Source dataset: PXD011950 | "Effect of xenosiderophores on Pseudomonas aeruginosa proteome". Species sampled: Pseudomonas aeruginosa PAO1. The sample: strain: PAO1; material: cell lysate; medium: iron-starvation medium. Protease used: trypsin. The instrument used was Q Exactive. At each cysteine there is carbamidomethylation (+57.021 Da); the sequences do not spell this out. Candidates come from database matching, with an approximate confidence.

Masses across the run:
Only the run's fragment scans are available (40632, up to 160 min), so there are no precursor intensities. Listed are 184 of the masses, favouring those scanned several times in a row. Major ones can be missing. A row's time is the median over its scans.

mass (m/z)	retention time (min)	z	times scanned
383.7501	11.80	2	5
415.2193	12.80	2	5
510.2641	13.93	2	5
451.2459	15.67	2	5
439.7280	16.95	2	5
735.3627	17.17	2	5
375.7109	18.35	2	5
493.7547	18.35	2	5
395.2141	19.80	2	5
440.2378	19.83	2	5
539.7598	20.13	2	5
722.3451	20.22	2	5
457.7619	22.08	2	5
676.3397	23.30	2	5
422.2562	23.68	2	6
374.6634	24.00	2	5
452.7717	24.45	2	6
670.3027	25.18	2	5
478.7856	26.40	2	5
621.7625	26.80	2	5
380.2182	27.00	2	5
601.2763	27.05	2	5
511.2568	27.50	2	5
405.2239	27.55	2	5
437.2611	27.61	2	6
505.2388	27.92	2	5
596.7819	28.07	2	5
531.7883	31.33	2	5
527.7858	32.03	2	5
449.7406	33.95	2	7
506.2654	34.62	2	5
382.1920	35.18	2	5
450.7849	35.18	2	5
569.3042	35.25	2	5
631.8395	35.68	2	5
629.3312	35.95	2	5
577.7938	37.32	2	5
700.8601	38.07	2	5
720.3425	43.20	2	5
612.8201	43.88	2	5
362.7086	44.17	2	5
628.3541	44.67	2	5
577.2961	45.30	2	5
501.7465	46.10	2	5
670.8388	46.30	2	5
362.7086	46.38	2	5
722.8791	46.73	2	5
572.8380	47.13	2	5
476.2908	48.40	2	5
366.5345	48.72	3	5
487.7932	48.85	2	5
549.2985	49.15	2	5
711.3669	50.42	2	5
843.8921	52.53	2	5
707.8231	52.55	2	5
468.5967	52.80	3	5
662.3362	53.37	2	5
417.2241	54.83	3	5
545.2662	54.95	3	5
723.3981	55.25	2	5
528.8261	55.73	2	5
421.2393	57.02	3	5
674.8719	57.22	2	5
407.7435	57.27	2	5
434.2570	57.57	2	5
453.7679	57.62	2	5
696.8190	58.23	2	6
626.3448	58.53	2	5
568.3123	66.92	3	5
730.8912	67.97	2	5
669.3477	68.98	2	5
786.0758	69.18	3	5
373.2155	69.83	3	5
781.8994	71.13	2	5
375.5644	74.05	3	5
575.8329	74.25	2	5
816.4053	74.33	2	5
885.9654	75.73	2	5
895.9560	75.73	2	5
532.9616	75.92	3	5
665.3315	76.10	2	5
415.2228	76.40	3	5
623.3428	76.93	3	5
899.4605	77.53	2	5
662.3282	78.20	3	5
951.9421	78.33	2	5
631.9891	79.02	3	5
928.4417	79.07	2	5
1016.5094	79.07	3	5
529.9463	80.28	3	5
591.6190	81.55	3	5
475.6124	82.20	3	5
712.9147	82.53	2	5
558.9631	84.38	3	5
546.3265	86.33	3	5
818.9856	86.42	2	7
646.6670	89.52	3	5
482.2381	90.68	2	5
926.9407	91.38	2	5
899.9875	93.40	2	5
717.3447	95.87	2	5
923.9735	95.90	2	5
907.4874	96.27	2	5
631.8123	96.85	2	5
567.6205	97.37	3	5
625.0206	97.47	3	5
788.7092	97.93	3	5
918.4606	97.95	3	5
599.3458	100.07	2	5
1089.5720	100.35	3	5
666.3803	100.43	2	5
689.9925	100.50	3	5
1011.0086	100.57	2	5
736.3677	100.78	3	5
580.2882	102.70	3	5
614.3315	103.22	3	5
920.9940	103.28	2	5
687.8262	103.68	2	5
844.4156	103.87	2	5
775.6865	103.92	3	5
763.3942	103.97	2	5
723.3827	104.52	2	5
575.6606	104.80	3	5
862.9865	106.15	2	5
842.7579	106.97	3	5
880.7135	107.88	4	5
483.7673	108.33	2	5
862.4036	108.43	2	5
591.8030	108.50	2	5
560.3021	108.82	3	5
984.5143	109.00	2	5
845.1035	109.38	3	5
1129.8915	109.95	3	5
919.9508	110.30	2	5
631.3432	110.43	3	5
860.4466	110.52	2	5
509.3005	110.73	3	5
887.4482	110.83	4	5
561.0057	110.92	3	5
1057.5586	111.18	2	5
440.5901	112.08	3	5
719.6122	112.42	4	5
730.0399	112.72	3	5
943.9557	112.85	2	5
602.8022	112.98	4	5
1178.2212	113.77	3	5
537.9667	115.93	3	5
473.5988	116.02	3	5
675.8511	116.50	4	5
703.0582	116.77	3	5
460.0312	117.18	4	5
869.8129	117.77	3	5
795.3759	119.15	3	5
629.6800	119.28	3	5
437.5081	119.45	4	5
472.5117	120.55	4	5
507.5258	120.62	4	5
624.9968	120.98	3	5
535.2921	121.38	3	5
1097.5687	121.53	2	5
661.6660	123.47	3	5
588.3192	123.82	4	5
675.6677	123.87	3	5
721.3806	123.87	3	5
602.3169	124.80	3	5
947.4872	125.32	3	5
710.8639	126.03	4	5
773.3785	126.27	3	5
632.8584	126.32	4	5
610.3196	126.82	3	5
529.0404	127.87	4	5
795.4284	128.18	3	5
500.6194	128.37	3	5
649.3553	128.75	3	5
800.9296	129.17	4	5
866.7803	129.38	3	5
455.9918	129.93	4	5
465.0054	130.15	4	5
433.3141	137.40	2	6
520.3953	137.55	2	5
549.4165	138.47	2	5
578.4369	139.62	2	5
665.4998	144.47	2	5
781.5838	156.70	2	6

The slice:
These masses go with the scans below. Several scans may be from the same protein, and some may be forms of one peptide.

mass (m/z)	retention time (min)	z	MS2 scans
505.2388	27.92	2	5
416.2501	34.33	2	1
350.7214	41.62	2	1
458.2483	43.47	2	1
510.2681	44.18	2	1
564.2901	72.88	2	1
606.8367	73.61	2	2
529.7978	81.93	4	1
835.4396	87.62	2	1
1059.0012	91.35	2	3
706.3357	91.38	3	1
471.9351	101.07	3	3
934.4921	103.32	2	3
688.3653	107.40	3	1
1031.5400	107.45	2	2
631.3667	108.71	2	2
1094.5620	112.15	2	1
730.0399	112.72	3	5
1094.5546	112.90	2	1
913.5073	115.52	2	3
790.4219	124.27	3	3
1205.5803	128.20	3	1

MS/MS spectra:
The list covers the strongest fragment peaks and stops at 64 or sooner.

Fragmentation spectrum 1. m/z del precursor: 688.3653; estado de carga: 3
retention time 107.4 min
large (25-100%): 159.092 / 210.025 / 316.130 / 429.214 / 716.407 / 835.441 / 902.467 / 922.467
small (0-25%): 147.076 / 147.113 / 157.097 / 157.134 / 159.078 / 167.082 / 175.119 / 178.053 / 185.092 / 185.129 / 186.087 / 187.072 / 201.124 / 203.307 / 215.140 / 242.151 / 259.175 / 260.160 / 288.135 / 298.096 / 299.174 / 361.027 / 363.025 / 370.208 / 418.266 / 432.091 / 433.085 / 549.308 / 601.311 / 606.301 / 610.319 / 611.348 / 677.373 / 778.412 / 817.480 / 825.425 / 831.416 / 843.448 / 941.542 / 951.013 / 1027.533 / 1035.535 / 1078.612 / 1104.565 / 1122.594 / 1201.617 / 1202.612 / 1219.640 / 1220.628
Sequences that fit:
1. ALGQIQMTPSLSGTQMSALK picked at isotope +1 (very high)
From: Tryptophan 2-monooxygenase (PA0421, Q9I692)
Annotated peaks: y1 (147.113), internal PS-CO (157.097), a2 (157.134), internal GT (159.078), internal PS-H2O (167.082), internal PS (185.092), b2 (185.129), internal GQ (186.087), y4-NH3++ (201.124), b3 (242.151), internal LGQ (299.174), b4 (370.208), y4 (418.266), y5 (549.308), y12-H2O++ (601.311), y12++ (610.319), b6 (611.348), y6 (677.373), y7 (778.412), b8-H2O (825.425), y8 (835.441), b8 (843.448), y17-NH3++ (902.467), y9 (922.467), b10 (1027.533), y10 (1035.535), y11-H2O (1104.565), y11 (1122.594), y12-H2O (1201.617), y12-NH3 (1202.612), y12 (1219.640)

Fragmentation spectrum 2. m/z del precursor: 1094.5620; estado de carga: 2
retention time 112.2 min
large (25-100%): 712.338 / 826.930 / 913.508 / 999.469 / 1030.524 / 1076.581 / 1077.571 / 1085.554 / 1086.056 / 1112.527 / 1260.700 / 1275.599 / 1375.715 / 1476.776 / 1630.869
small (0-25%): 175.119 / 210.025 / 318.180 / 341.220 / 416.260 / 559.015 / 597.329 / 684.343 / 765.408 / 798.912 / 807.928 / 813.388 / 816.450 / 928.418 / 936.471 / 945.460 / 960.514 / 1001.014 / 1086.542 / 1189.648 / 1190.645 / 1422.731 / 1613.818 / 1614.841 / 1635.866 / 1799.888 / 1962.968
Sequences that fit:
1. VAFAGEHTDALYPGTIEGALR (high)
From: Tryptophan 2-monooxygenase (PA0421, Q9I692)
Annotated peaks: y1 (175.119), b3 (318.180), y4 (416.260), a7 (684.343), b7 (712.338), y15-NH3++ (798.912), b8 (813.388), y8 (816.450), y9 (913.508), b9 (928.418), b10 (999.469), y10 (1076.581), p-H2O++ (1085.554), p-NH3++ (1086.056), b11 (1112.527), y11 (1189.648), y12 (1260.700), b12 (1275.599), y13 (1375.715), y14 (1476.776), y15 (1613.818), y17 (1799.888)

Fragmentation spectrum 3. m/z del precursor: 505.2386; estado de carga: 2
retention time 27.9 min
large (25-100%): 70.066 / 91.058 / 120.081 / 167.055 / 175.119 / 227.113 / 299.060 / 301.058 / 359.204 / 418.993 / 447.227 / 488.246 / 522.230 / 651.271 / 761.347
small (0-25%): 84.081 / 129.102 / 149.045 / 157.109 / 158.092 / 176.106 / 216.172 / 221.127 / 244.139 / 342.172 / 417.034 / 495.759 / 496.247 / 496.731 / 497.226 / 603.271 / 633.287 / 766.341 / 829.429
Sequences that fit:
1. SRYDEPSR (very high)
From: Tryptophan 2-monooxygenase (PA0421, Q9I692)
Annotated peaks: P immonium (70.066), y1-H2O (157.109), y1-NH3 (158.092), y1 (175.119), b2-NH3 (227.113), b2 (244.139), y3-NH3 (342.172), y3 (359.204), y4 (488.246), p-NH3++ (496.731), b4 (522.230), y5 (603.271), b5 (651.271), y6 (766.341)

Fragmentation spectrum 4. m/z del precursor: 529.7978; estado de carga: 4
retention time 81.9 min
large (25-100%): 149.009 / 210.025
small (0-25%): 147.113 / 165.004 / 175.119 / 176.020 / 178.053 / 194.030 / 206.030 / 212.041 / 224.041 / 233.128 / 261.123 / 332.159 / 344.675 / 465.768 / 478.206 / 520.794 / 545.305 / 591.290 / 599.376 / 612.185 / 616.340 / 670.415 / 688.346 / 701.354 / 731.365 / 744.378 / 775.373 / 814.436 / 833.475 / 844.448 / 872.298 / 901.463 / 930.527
Sequences that fit: unidentified

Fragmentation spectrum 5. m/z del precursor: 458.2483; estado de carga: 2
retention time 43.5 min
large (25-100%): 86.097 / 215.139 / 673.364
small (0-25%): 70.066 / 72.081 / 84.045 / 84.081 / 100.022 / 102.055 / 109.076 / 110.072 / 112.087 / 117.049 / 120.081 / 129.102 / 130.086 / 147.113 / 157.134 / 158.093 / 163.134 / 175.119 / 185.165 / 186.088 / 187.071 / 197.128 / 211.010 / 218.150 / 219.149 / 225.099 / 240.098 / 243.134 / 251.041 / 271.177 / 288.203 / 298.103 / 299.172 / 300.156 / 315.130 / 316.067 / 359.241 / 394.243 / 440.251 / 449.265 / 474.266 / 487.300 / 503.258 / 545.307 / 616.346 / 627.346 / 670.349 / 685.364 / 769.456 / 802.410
Sequences that fit:
1. LEGEQAIR (very high)
From: dTDP-4-dehydrorhamnose reductase (rmlD, Q9HU23)
Annotated peaks: E-H2O immonium (84.045), L/I immonium (86.097), E immonium (102.055), R-NH3 immonium (112.087), y1-NH3 (158.093), y1 (175.119), internal EG (187.071), a2 (215.139), b2 (243.134), y2-NH3 (271.177), y2 (288.203), b3 (300.156), internal GEQ (315.130), y3 (359.241), y4 (487.300), y5 (616.346), y6 (673.364), y7 (802.410)

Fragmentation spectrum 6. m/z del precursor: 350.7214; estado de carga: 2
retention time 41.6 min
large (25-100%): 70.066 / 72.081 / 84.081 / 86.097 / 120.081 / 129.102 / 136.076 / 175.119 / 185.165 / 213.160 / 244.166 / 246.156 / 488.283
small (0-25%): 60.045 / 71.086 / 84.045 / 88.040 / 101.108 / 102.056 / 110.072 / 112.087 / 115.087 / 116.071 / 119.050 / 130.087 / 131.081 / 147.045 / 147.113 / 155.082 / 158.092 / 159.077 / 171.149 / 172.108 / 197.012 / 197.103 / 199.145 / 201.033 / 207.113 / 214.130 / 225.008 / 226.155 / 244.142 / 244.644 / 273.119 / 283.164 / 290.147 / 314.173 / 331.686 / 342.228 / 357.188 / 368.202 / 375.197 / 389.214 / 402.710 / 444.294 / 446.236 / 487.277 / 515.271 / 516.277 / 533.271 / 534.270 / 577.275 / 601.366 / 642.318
Sequences that fit: none found

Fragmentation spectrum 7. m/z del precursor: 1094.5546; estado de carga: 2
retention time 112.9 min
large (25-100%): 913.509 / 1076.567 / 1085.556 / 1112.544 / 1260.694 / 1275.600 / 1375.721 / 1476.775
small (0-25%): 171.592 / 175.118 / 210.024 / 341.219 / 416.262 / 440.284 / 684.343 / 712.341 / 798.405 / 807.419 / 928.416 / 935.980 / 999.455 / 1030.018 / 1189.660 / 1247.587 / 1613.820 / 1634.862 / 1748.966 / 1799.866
The same precursor as scan 2. Shared peaks include that scan's y9, y10, y11, y12, y13, y14, y15 and y17.
Sequences that fit:
1. VAFAGEHTDALYPGTIEGALR (very high)
From: Tryptophan 2-monooxygenase (PA0421, Q9I692)
Annotated peaks: y1 (175.118), y4 (416.262), a7 (684.343), b7 (712.341), y15-H2O++ (798.405), y15++ (807.419), y9 (913.509), b9 (928.416), y18++ (935.980), b10 (999.455), y10 (1076.567), p-H2O++ (1085.556), b11 (1112.544), y11 (1189.660), y12 (1260.694), b12 (1275.600), y13 (1375.721), y14 (1476.775), y15 (1613.820), y17 (1799.866)

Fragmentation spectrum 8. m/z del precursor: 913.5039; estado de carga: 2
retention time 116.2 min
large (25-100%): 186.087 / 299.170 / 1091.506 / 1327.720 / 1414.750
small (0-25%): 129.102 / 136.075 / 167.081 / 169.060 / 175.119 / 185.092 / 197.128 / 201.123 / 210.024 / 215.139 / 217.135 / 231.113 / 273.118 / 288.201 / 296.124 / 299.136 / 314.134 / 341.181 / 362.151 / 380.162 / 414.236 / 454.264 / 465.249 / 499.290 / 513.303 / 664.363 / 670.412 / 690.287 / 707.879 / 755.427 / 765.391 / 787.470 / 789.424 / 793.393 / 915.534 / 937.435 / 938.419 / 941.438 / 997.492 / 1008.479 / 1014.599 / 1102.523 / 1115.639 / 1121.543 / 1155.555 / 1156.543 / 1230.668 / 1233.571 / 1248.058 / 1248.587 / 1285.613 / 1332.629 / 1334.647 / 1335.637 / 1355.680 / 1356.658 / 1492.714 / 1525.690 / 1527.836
Sequences that fit:
1. GQLLSPDTVQTELGVIR (very high)
From: Probable ATP-binding component of ABC transporter (PA3538, Q9HY73)
Annotated peaks: internal SP-H2O (167.081), b2-NH3 (169.060), y1 (175.119), internal SP (185.092), b2 (186.087), internal LS (201.123), y2 (288.201), internal PDT-H2O (296.124), b3 (299.170), internal PDT (314.134), b5 (499.290), y12++ (664.363), y13++ (707.879), y7 (787.470), y8 (915.534), y9 (1014.599), y10 (1115.639), y11 (1230.668), y12 (1327.720), y13 (1414.750), y14 (1527.836)

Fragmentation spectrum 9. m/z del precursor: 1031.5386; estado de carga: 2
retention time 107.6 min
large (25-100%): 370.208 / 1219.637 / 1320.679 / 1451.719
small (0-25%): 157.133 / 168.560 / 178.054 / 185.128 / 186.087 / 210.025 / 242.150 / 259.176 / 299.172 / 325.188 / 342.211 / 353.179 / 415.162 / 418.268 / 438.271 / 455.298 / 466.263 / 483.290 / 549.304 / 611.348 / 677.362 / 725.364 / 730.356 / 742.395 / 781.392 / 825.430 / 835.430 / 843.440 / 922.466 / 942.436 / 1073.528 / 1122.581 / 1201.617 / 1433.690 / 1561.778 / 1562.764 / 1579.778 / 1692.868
Sequences that fit:
1. ALGQIQMTPSLSGTQMSALK (very high)
From: Tryptophan 2-monooxygenase (PA0421, Q9I692)
Annotated peaks: a2 (157.133), b2 (185.128), internal GQ (186.087), b3 (242.150), internal LGQ (299.172), a4 (342.211), b4-NH3 (353.179), b4 (370.208), y4 (418.268), a5 (455.298), b5-NH3 (466.263), b5 (483.290), y5 (549.304), b6 (611.348), y6 (677.362), b7-NH3 (725.364), b7 (742.395), y15-H2O++ (781.392), b8-H2O (825.430), y8 (835.430), b8 (843.440), y9 (922.466), y11 (1122.581), y12-H2O (1201.617), y12 (1219.637), y13 (1320.679), y14 (1451.719), y15-H2O (1561.778), y15-NH3 (1562.764), y15 (1579.778), y16 (1692.868)

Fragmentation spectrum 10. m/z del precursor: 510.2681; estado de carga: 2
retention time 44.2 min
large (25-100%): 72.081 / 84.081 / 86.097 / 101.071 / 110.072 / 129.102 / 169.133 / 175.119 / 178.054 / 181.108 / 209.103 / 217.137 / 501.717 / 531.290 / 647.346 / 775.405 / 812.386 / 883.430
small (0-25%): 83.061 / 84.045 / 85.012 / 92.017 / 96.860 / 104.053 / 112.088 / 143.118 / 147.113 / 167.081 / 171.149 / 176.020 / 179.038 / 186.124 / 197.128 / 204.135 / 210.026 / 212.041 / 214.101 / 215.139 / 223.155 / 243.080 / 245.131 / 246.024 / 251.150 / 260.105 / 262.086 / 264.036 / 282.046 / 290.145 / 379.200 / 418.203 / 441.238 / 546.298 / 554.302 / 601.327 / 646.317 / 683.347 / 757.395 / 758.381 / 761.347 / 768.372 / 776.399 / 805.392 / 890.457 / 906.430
Sequences that fit:
1. IMQTGNSLR (high)
From: Probable ATP-binding/permease fusion ABC transporter (PA3228, Q9HZ12)
Annotated peaks: Q-NH3 immonium (84.045), L/I immonium (86.097), Q immonium (101.071), M immonium (104.053), R-NH3 immonium (112.088), y1 (175.119), a2 (217.137), b2 (245.131), y7-H2O++ (379.200), y5 (546.298), y6 (647.346), y7-H2O (757.395), y7-NH3 (758.381), y7 (775.405)

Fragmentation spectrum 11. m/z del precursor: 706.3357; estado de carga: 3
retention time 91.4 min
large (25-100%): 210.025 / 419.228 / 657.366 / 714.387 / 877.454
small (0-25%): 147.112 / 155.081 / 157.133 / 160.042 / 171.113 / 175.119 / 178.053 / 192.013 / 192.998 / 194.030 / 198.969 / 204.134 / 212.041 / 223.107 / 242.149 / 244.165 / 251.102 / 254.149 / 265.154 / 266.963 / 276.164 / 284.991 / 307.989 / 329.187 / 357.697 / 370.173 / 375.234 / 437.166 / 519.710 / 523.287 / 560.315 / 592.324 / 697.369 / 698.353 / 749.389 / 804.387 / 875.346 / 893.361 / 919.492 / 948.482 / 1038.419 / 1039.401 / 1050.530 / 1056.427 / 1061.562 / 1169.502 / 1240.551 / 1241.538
Sequences that fit:
1. YSADPGTGGSYLAYGPGQVTR (very high)
From: Tryptophan 2-monooxygenase (PA0421, Q9I692)
Annotated peaks: internal PG (155.081), y1 (175.119), a2 (223.107), b2 (251.102), y2 (276.164), y6++ (329.187), y7++ (357.697), internal PGTGG (370.173), y3 (375.234), b4 (437.166), y5 (560.315), y6 (657.366), y7-NH3 (697.369), y7 (714.387), b10-H2O (875.346), y8 (877.454), b10 (893.361), y9 (948.482), b11-H2O (1038.419), b11 (1056.427), y10 (1061.562), b12 (1169.502), b13 (1240.551)

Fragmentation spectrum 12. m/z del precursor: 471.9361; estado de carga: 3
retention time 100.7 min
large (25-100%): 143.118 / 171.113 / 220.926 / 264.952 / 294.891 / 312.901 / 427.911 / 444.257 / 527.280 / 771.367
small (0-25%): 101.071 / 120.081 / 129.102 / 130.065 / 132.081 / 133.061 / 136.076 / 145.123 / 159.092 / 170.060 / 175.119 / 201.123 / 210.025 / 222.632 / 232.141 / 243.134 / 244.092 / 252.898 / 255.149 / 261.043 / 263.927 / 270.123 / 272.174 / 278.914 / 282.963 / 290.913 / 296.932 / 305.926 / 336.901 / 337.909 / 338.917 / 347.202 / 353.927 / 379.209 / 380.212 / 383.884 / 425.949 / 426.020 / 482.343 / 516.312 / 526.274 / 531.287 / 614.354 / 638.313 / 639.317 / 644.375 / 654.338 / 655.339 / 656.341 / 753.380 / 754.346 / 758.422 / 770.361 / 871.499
Sequences that fit:
1. WLDKLNLSPTAR (high)
From: Tryptophan 2-monooxygenase (PA0421, Q9I692)
Annotated peaks: W immonium (159.092), y1 (175.119), y4++ (222.632), a2 (272.174), y3 (347.202), y4 (444.257), b4-NH3 (526.274), y5 (531.287), y11++ (614.354), y6 (644.375), b6-NH3 (753.380), y7 (758.422), y8 (871.499)

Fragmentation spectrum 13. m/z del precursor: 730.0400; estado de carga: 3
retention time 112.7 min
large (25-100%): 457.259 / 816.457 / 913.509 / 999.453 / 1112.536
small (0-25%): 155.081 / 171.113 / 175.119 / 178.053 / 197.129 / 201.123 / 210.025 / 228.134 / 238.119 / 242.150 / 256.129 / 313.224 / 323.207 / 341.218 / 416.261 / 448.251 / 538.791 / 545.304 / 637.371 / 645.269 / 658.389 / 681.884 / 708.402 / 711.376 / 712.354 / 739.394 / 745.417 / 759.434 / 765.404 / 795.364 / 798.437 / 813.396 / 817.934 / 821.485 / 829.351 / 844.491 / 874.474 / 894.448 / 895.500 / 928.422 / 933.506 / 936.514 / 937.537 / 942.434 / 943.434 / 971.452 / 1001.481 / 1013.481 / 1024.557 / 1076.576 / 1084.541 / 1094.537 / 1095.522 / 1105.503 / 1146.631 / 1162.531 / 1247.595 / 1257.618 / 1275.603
Same neutral mass as scan 7, in a different charge state and at about the same time. Recurring here: that scan's b9, b10, b11, b12, y1, y4, y9 and y10.
Sequences that fit:
1. VAFAGEHTDALYPGTIEGALR (very high)
From: Tryptophan 2-monooxygenase (PA0421, Q9I692)
Annotated peaks: internal PG (155.081), b2 (171.113), y1 (175.119), internal PGT-H2O (238.119), internal GAL (242.150), internal PGT (256.129), y4 (416.261), y9-H2O++ (448.251), y9++ (457.259), y10++ (538.791), y5 (545.304), y6 (658.389), y7 (759.434), b8 (813.396), y8 (816.457), y9-H2O (895.500), y9 (913.509), b9 (928.422), a10 (971.452), b10 (999.453), y10 (1076.576), a11 (1084.541), b11-H2O (1094.537), b11 (1112.536), b12 (1275.603)

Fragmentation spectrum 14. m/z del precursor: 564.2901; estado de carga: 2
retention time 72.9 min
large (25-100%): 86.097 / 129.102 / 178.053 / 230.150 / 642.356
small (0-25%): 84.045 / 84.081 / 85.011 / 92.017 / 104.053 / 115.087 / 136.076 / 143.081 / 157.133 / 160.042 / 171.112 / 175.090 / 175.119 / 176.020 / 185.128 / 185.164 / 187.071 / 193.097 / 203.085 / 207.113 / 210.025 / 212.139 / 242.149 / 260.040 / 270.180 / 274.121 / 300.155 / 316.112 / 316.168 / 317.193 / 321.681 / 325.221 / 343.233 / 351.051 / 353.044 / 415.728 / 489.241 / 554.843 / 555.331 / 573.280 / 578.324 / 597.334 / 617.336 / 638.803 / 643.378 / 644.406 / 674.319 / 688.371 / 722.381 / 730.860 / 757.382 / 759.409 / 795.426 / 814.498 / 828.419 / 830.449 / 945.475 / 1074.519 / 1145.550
Sequences that fit:
1. ADLADPEGLAR (very high)
From: dTDP-4-dehydrorhamnose reductase (rmlD, Q9HU23)
Annotated peaks: E-H2O immonium (84.045), L/I immonium (86.097), y1 (175.119), b2 (187.071), internal GLA (242.149), b3 (300.155), y6++ (321.681), y6 (642.356), y7 (757.382), y8 (828.419)

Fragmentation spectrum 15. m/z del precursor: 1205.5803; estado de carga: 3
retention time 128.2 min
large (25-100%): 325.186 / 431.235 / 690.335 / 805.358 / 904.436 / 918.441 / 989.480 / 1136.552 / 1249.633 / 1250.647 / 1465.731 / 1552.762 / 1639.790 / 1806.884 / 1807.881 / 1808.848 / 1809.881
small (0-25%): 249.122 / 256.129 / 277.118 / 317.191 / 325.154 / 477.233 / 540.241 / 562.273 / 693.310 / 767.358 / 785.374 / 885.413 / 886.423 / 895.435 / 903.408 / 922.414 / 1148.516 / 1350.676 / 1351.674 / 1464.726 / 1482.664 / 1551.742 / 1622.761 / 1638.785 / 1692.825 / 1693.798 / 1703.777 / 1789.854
Sequences that fit:
1. FESTLDDLSASISDPLNPASSNTLFALDQMNAAR picked at isotope +3 (moderate)
2. FESTLDDLSASISDPLN(deam)PASSNTLFALDQMNAAR picked at isotope +2 (very low)
Deamidation and a 13C precursor both add about 1 Da.
From: Tryptophan 2-monooxygenase (PA0421, Q9I692)
Annotated peaks, assuming the first: a2 (249.122), internal PAS (256.129), b2 (277.118), y3 (317.191), internal PLN (325.186), y4 (431.235), y5 (562.273), y6 (690.335), b6 (693.310), y7 (805.358), y17-NH3++ (895.435), b8-H2O (903.408), y8 (918.441), y9 (989.480), y10 (1136.552), b11-H2O (1148.516), y11 (1249.633), y11 13C (1250.647), y12 (1350.676), y12 13C (1351.674), y13 (1464.726), y13 13C (1465.731), y14 (1551.742), y15 (1638.785), y15 13C (1639.790), y17-NH3 (1789.854), y17 (1806.884), y17 13C (1807.881)

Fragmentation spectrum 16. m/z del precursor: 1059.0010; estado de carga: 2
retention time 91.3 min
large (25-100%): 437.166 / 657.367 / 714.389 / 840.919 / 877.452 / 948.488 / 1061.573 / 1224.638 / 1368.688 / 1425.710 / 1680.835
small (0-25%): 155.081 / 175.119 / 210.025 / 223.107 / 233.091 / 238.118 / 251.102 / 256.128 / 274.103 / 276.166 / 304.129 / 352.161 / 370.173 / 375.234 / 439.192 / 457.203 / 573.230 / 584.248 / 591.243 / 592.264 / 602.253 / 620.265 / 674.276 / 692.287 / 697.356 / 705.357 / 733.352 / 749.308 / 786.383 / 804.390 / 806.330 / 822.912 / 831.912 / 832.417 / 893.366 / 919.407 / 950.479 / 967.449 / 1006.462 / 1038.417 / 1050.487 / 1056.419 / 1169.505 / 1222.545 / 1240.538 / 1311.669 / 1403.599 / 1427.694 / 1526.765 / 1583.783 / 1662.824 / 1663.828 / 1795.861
Same neutral mass as scan 11, in a different charge state and at about the same time. Recurring here: scan 11's y1, y2, y3, y6, y7, y8, y9 and y10.
Sequences that fit:
1. YSADPGTGGSYLAYGPGQVTR (very high)
From: Tryptophan 2-monooxygenase (PA0421, Q9I692)
Annotated peaks: internal PG (155.081), y1 (175.119), a2 (223.107), b2-H2O (233.091), internal PGT-H2O (238.118), b2 (251.102), internal PGT (256.128), internal SAD (274.103), y2 (276.166), b3-H2O (304.129), internal PGTGG (370.173), y3 (375.234), b4 (437.166), internal PGTGGS (457.203), b6-H2O (573.230), b6 (591.243), y6 (657.367), b7-H2O (674.276), b7 (692.287), y7-NH3 (697.356), y7 (714.389), b8 (749.308), b9 (806.330), y17-H2O++ (831.912), y17-H2O++ 13C (832.417), y17++ (840.919), y8 (877.452), b10 (893.366), y9 (948.488), b11-H2O (1038.417), p-NH3++ (1050.487), b11 (1056.419), y10 (1061.573), b12 (1169.505), b13-H2O (1222.545), y11 (1224.638), b13 (1240.538), y12 (1311.669), y13 (1368.688), b14 (1403.599), y14 (1425.710), y15 (1526.765), y16 (1583.783), y17-H2O (1662.824), y17 (1680.835), y18 (1795.861)

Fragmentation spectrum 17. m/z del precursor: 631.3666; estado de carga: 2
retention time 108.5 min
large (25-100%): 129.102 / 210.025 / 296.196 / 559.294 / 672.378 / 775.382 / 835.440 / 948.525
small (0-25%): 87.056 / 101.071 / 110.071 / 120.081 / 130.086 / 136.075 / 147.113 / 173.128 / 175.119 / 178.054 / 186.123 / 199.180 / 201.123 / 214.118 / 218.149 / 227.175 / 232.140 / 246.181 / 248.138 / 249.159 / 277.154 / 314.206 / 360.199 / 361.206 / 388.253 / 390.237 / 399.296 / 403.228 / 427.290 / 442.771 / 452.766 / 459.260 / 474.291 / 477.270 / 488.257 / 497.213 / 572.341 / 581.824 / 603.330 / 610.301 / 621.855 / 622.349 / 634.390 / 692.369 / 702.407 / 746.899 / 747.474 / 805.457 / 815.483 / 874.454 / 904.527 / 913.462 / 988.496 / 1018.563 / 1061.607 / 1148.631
Sequences that fit:
1. LSLLYLAQQGR (very high)
From: Tryptophan 2-monooxygenase (PA0421, Q9I692)
Annotated peaks: Q immonium (101.071), Y immonium (136.075), a2 (173.128), y1 (175.119), internal LL-CO (199.180), b2 (201.123), internal LL (227.175), y2 (232.140), internal LY-CO (249.159), internal LY (277.154), b3-H2O (296.196), b3 (314.206), y3 (360.199), internal LLY (390.237), a4 (399.296), b4 (427.290), internal SLLY (477.270), y4 (488.257), y5 (559.294), b5-H2O (572.341), y6 (672.378), y7 (835.440), y8 (948.525), y9 (1061.607), y10 (1148.631)
Probable co-eluting peptide: IKHPSEIVNVGDEIDVK (3+, m/z 631.34): y1 (147.113), y2 (246.181), y3 (361.206), y4 (474.291), y5 (603.330), b6 (692.369), y7 (775.382), b7 (805.457), y8 (874.454), b8 (904.527), y9 (988.496), b9 (1018.563)

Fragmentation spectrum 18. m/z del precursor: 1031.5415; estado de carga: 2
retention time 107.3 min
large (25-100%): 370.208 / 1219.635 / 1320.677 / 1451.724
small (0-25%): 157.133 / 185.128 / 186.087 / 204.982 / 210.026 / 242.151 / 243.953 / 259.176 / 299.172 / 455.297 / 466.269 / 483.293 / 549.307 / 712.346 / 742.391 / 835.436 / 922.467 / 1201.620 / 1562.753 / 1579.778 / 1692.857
Same precursor as scan 9 and at about the same time. Recurring here: that scan's y5, y8, y9, y12, y13, y14, y15 and y16.
Sequences that fit:
1. ALGQIQMTPSLSGTQMSALK (very high)
From: Tryptophan 2-monooxygenase (PA0421, Q9I692)
Annotated peaks: a2 (157.133), b2 (185.128), internal GQ (186.087), b3 (242.151), internal LGQ (299.172), b4 (370.208), a5 (455.297), b5-NH3 (466.269), b5 (483.293), y5 (549.307), b7 (742.391), y8 (835.436), y9 (922.467), y12-H2O (1201.620), y12 (1219.635), y13 (1320.677), y14 (1451.724), y15-NH3 (1562.753), y15 (1579.778), y16 (1692.857)

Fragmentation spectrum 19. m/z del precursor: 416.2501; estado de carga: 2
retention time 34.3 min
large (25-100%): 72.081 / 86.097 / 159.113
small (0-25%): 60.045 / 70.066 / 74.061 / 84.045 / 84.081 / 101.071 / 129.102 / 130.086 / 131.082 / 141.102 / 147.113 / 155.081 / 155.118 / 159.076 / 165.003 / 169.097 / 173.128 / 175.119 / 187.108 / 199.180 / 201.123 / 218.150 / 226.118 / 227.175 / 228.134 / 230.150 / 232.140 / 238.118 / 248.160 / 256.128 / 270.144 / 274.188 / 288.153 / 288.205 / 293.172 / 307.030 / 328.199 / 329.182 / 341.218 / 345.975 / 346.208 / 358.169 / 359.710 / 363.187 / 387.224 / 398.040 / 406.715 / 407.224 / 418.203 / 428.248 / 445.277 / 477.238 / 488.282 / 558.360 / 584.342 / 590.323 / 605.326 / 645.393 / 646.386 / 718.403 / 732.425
Sequences that fit:
1. VSSIVQAK (very high)
From: Tryptophan 2-monooxygenase (PA0421, Q9I692)
Annotated peaks: S immonium (60.045), V immonium (72.081), Q-NH3 immonium (84.045), K-NH3 immonium (84.081), L/I immonium (86.097), Q immonium (101.071), y1-H2O (129.102), y1-NH3 (130.086), y1 (147.113), a2 (159.113), b2-H2O (169.097), b2 (187.108), y2-NH3 (201.123), y2 (218.150), internal VQ (228.134), b3-H2O (256.128), internal SSI-H2O (270.144), internal SSI (288.153), y3-H2O (328.199), y3-NH3 (329.182), internal IVQ (341.218), y3 (346.208), b4 (387.224), y4-NH3 (428.248), y4 (445.277), y5 (558.360), y6 (645.393), y7 (732.425)

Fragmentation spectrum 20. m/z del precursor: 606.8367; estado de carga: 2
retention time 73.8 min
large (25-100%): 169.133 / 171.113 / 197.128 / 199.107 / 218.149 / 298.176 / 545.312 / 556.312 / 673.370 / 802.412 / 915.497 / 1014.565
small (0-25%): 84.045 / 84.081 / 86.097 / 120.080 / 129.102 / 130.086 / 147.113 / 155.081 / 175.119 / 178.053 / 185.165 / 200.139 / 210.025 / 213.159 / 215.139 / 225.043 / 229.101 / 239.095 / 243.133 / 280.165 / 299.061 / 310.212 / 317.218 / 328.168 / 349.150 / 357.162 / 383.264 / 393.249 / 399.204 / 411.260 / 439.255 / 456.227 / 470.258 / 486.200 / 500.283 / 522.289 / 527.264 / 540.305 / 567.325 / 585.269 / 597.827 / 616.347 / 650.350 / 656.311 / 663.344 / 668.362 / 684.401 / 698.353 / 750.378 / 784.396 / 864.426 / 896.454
Sequences that fit:
1. TPVIEGAPMVAK (very high)
From: Tryptophan 2-monooxygenase (PA0421, Q9I692)
Annotated peaks: E-H2O immonium (84.045), K-NH3 immonium (84.081), L/I immonium (86.097), y1-H2O (129.102), y1-NH3 (130.086), y1 (147.113), internal PV-CO (169.133), a2 (171.113), internal VI-CO (185.165), internal PV (197.128), b2 (199.107), y2-H2O (200.139), internal VI (213.159), internal IE-CO (215.139), y2 (218.149), internal PM (229.101), internal IE (243.133), b3-H2O (280.165), b3 (298.176), internal PVI (310.212), y3 (317.218), internal PMV (328.168), internal GAPM (357.162), a4 (383.264), b4-H2O (393.249), internal APMV (399.204), b4 (411.260), internal PVIE (439.255), b5-H2O (522.289), b5 (540.305), y5 (545.312), y11++ (556.312), p-H2O++ (597.827), y6 (616.347), b7-H2O (650.350), b7 (668.362), y7 (673.370), y8-H2O (784.396), y8 (802.412), b9 (896.454), y9 (915.497), y10 (1014.565)

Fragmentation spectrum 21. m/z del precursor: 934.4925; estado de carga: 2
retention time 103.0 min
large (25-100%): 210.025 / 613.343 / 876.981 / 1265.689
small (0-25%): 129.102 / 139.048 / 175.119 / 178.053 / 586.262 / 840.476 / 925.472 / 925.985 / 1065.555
Sequences that fit:
1. DGWQVTVLEARPQVGGR (high)
From: Tryptophan 2-monooxygenase (PA0421, Q9I692)
Annotated peaks: y1 (175.119), b5 (586.262), y6 (613.343), y8 (840.476), y16++ (876.981), p-NH3++ (925.985), y12-NH3 (1265.689)

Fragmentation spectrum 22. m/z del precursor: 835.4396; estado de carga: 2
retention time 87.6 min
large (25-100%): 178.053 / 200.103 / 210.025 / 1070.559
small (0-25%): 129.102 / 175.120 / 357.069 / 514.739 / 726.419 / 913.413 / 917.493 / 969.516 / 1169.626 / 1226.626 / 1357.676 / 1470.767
Sequences that fit:
1. AQIGMVTQDTSLLHR (very high)
From: Probable ATP-binding/permease fusion ABC transporter (PA3228, Q9HZ12)
Annotated peaks: y1 (175.120), b2 (200.103), y6 (726.419), y8 (969.516), y9 (1070.559), y10 (1169.626), y12 (1357.676), y13 (1470.767)

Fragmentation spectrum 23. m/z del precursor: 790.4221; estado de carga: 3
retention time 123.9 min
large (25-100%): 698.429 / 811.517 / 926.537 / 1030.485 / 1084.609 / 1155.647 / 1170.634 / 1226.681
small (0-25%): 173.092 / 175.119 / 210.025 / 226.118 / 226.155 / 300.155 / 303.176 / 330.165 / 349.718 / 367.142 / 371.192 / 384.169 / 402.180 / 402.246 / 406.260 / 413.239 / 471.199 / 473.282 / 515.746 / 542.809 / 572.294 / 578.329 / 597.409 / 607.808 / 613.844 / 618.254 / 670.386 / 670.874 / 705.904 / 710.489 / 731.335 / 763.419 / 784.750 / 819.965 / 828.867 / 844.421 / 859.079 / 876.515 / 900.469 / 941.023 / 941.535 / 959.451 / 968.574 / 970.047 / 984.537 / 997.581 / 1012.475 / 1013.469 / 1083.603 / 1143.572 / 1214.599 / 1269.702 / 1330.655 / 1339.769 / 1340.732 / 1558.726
Sequences that fit:
1. VWLTGIKHLSDM(ox)QVDRGLQR picked at isotope +1 (low)
Annotated peaks: y1 (175.119), y2 (303.176), y7-H2O++ (413.239), y4 (473.282), b6 (670.386)
Probable co-eluting peptide: TALTQAHCEACRADAPHVSDEELPVLLR (4+, m/z 790.64): b2 (173.092), y5 (597.409), y6 (710.489), y8 (968.574), y9 (1083.603), y10 (1170.634), y11 (1269.702)

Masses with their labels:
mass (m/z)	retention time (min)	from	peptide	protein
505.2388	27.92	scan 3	SRYDEPSR	Tryptophan 2-monooxygenase (Q9I692)
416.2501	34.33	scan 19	VSSIVQAK	Tryptophan 2-monooxygenase (Q9I692)
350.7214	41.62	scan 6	unassigned	-
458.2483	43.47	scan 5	LEGEQAIR	rmlD
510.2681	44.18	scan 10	IMQTGNSLR	Probable ATP-binding/permease fusion ABC transporter (Q9HZ12)
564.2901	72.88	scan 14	ADLADPEGLAR	rmlD
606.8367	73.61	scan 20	TPVIEGAPMVAK	Tryptophan 2-monooxygenase (Q9I692)
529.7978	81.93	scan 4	unassigned	-
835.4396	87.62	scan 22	AQIGMVTQDTSLLHR	Probable ATP-binding/permease fusion ABC transporter (Q9HZ12)
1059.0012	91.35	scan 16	YSADPGTGGSYLAYGPGQVTR	Tryptophan 2-monooxygenase (Q9I692)
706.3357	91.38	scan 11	YSADPGTGGSYLAYGPGQVTR	Tryptophan 2-monooxygenase (Q9I692)
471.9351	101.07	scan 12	WLDKLNLSPTAR	Tryptophan 2-monooxygenase (Q9I692)
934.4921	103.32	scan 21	DGWQVTVLEARPQVGGR	Tryptophan 2-monooxygenase (Q9I692)
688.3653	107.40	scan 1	ALGQIQMTPSLSGTQMSALK picked at isotope +1	Tryptophan 2-monooxygenase (Q9I692)
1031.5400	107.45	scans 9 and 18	ALGQIQMTPSLSGTQMSALK	Tryptophan 2-monooxygenase (Q9I692)
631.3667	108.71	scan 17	LSLLYLAQQGR	Tryptophan 2-monooxygenase (Q9I692)
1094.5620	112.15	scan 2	VAFAGEHTDALYPGTIEGALR	Tryptophan 2-monooxygenase (Q9I692)
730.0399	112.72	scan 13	VAFAGEHTDALYPGTIEGALR	Tryptophan 2-monooxygenase (Q9I692)
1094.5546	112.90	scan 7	VAFAGEHTDALYPGTIEGALR	Tryptophan 2-monooxygenase (Q9I692)
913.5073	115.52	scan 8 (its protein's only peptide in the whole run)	GQLLSPDTVQTELGVIR	Probable ATP-binding component of ABC transporter (Q9HY73) (rests on one peptide)
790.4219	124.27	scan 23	VWLTGIKHLSDM(ox)QVDRGLQR picked at isotope +1 (only a guess)	-
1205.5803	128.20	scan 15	FESTLDDLSASISDPLNPASSNTLFALDQMNAAR picked at isotope +3 (uncertain)	Tryptophan 2-monooxygenase (Q9I692)

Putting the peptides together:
- Scans 1, 2, 3, 7, 9, 11, 12, 13, 15, 16, 17, 18, 19, 20 and 21: 10 peptides of Tryptophan 2-monooxygenase (PA0421, Q9I692). These scans cover residues 49-65, 132-177, 186-204, 243-250, 275-294, 391-411, 423-443 and 460-471 of its 496 residues.
- Scans 5 and 14: 2 peptides of dTDP-4-dehydrorhamnose reductase (rmlD, Q9HU23). These scans cover residues 35-45 and 130-137 of its 302 residues.
- Scans 10 and 22: 2 peptides of Probable ATP-binding/permease fusion ABC transporter (PA3228, Q9HZ12). These scans cover residues 146-154 and 436-450 of its 610 residues.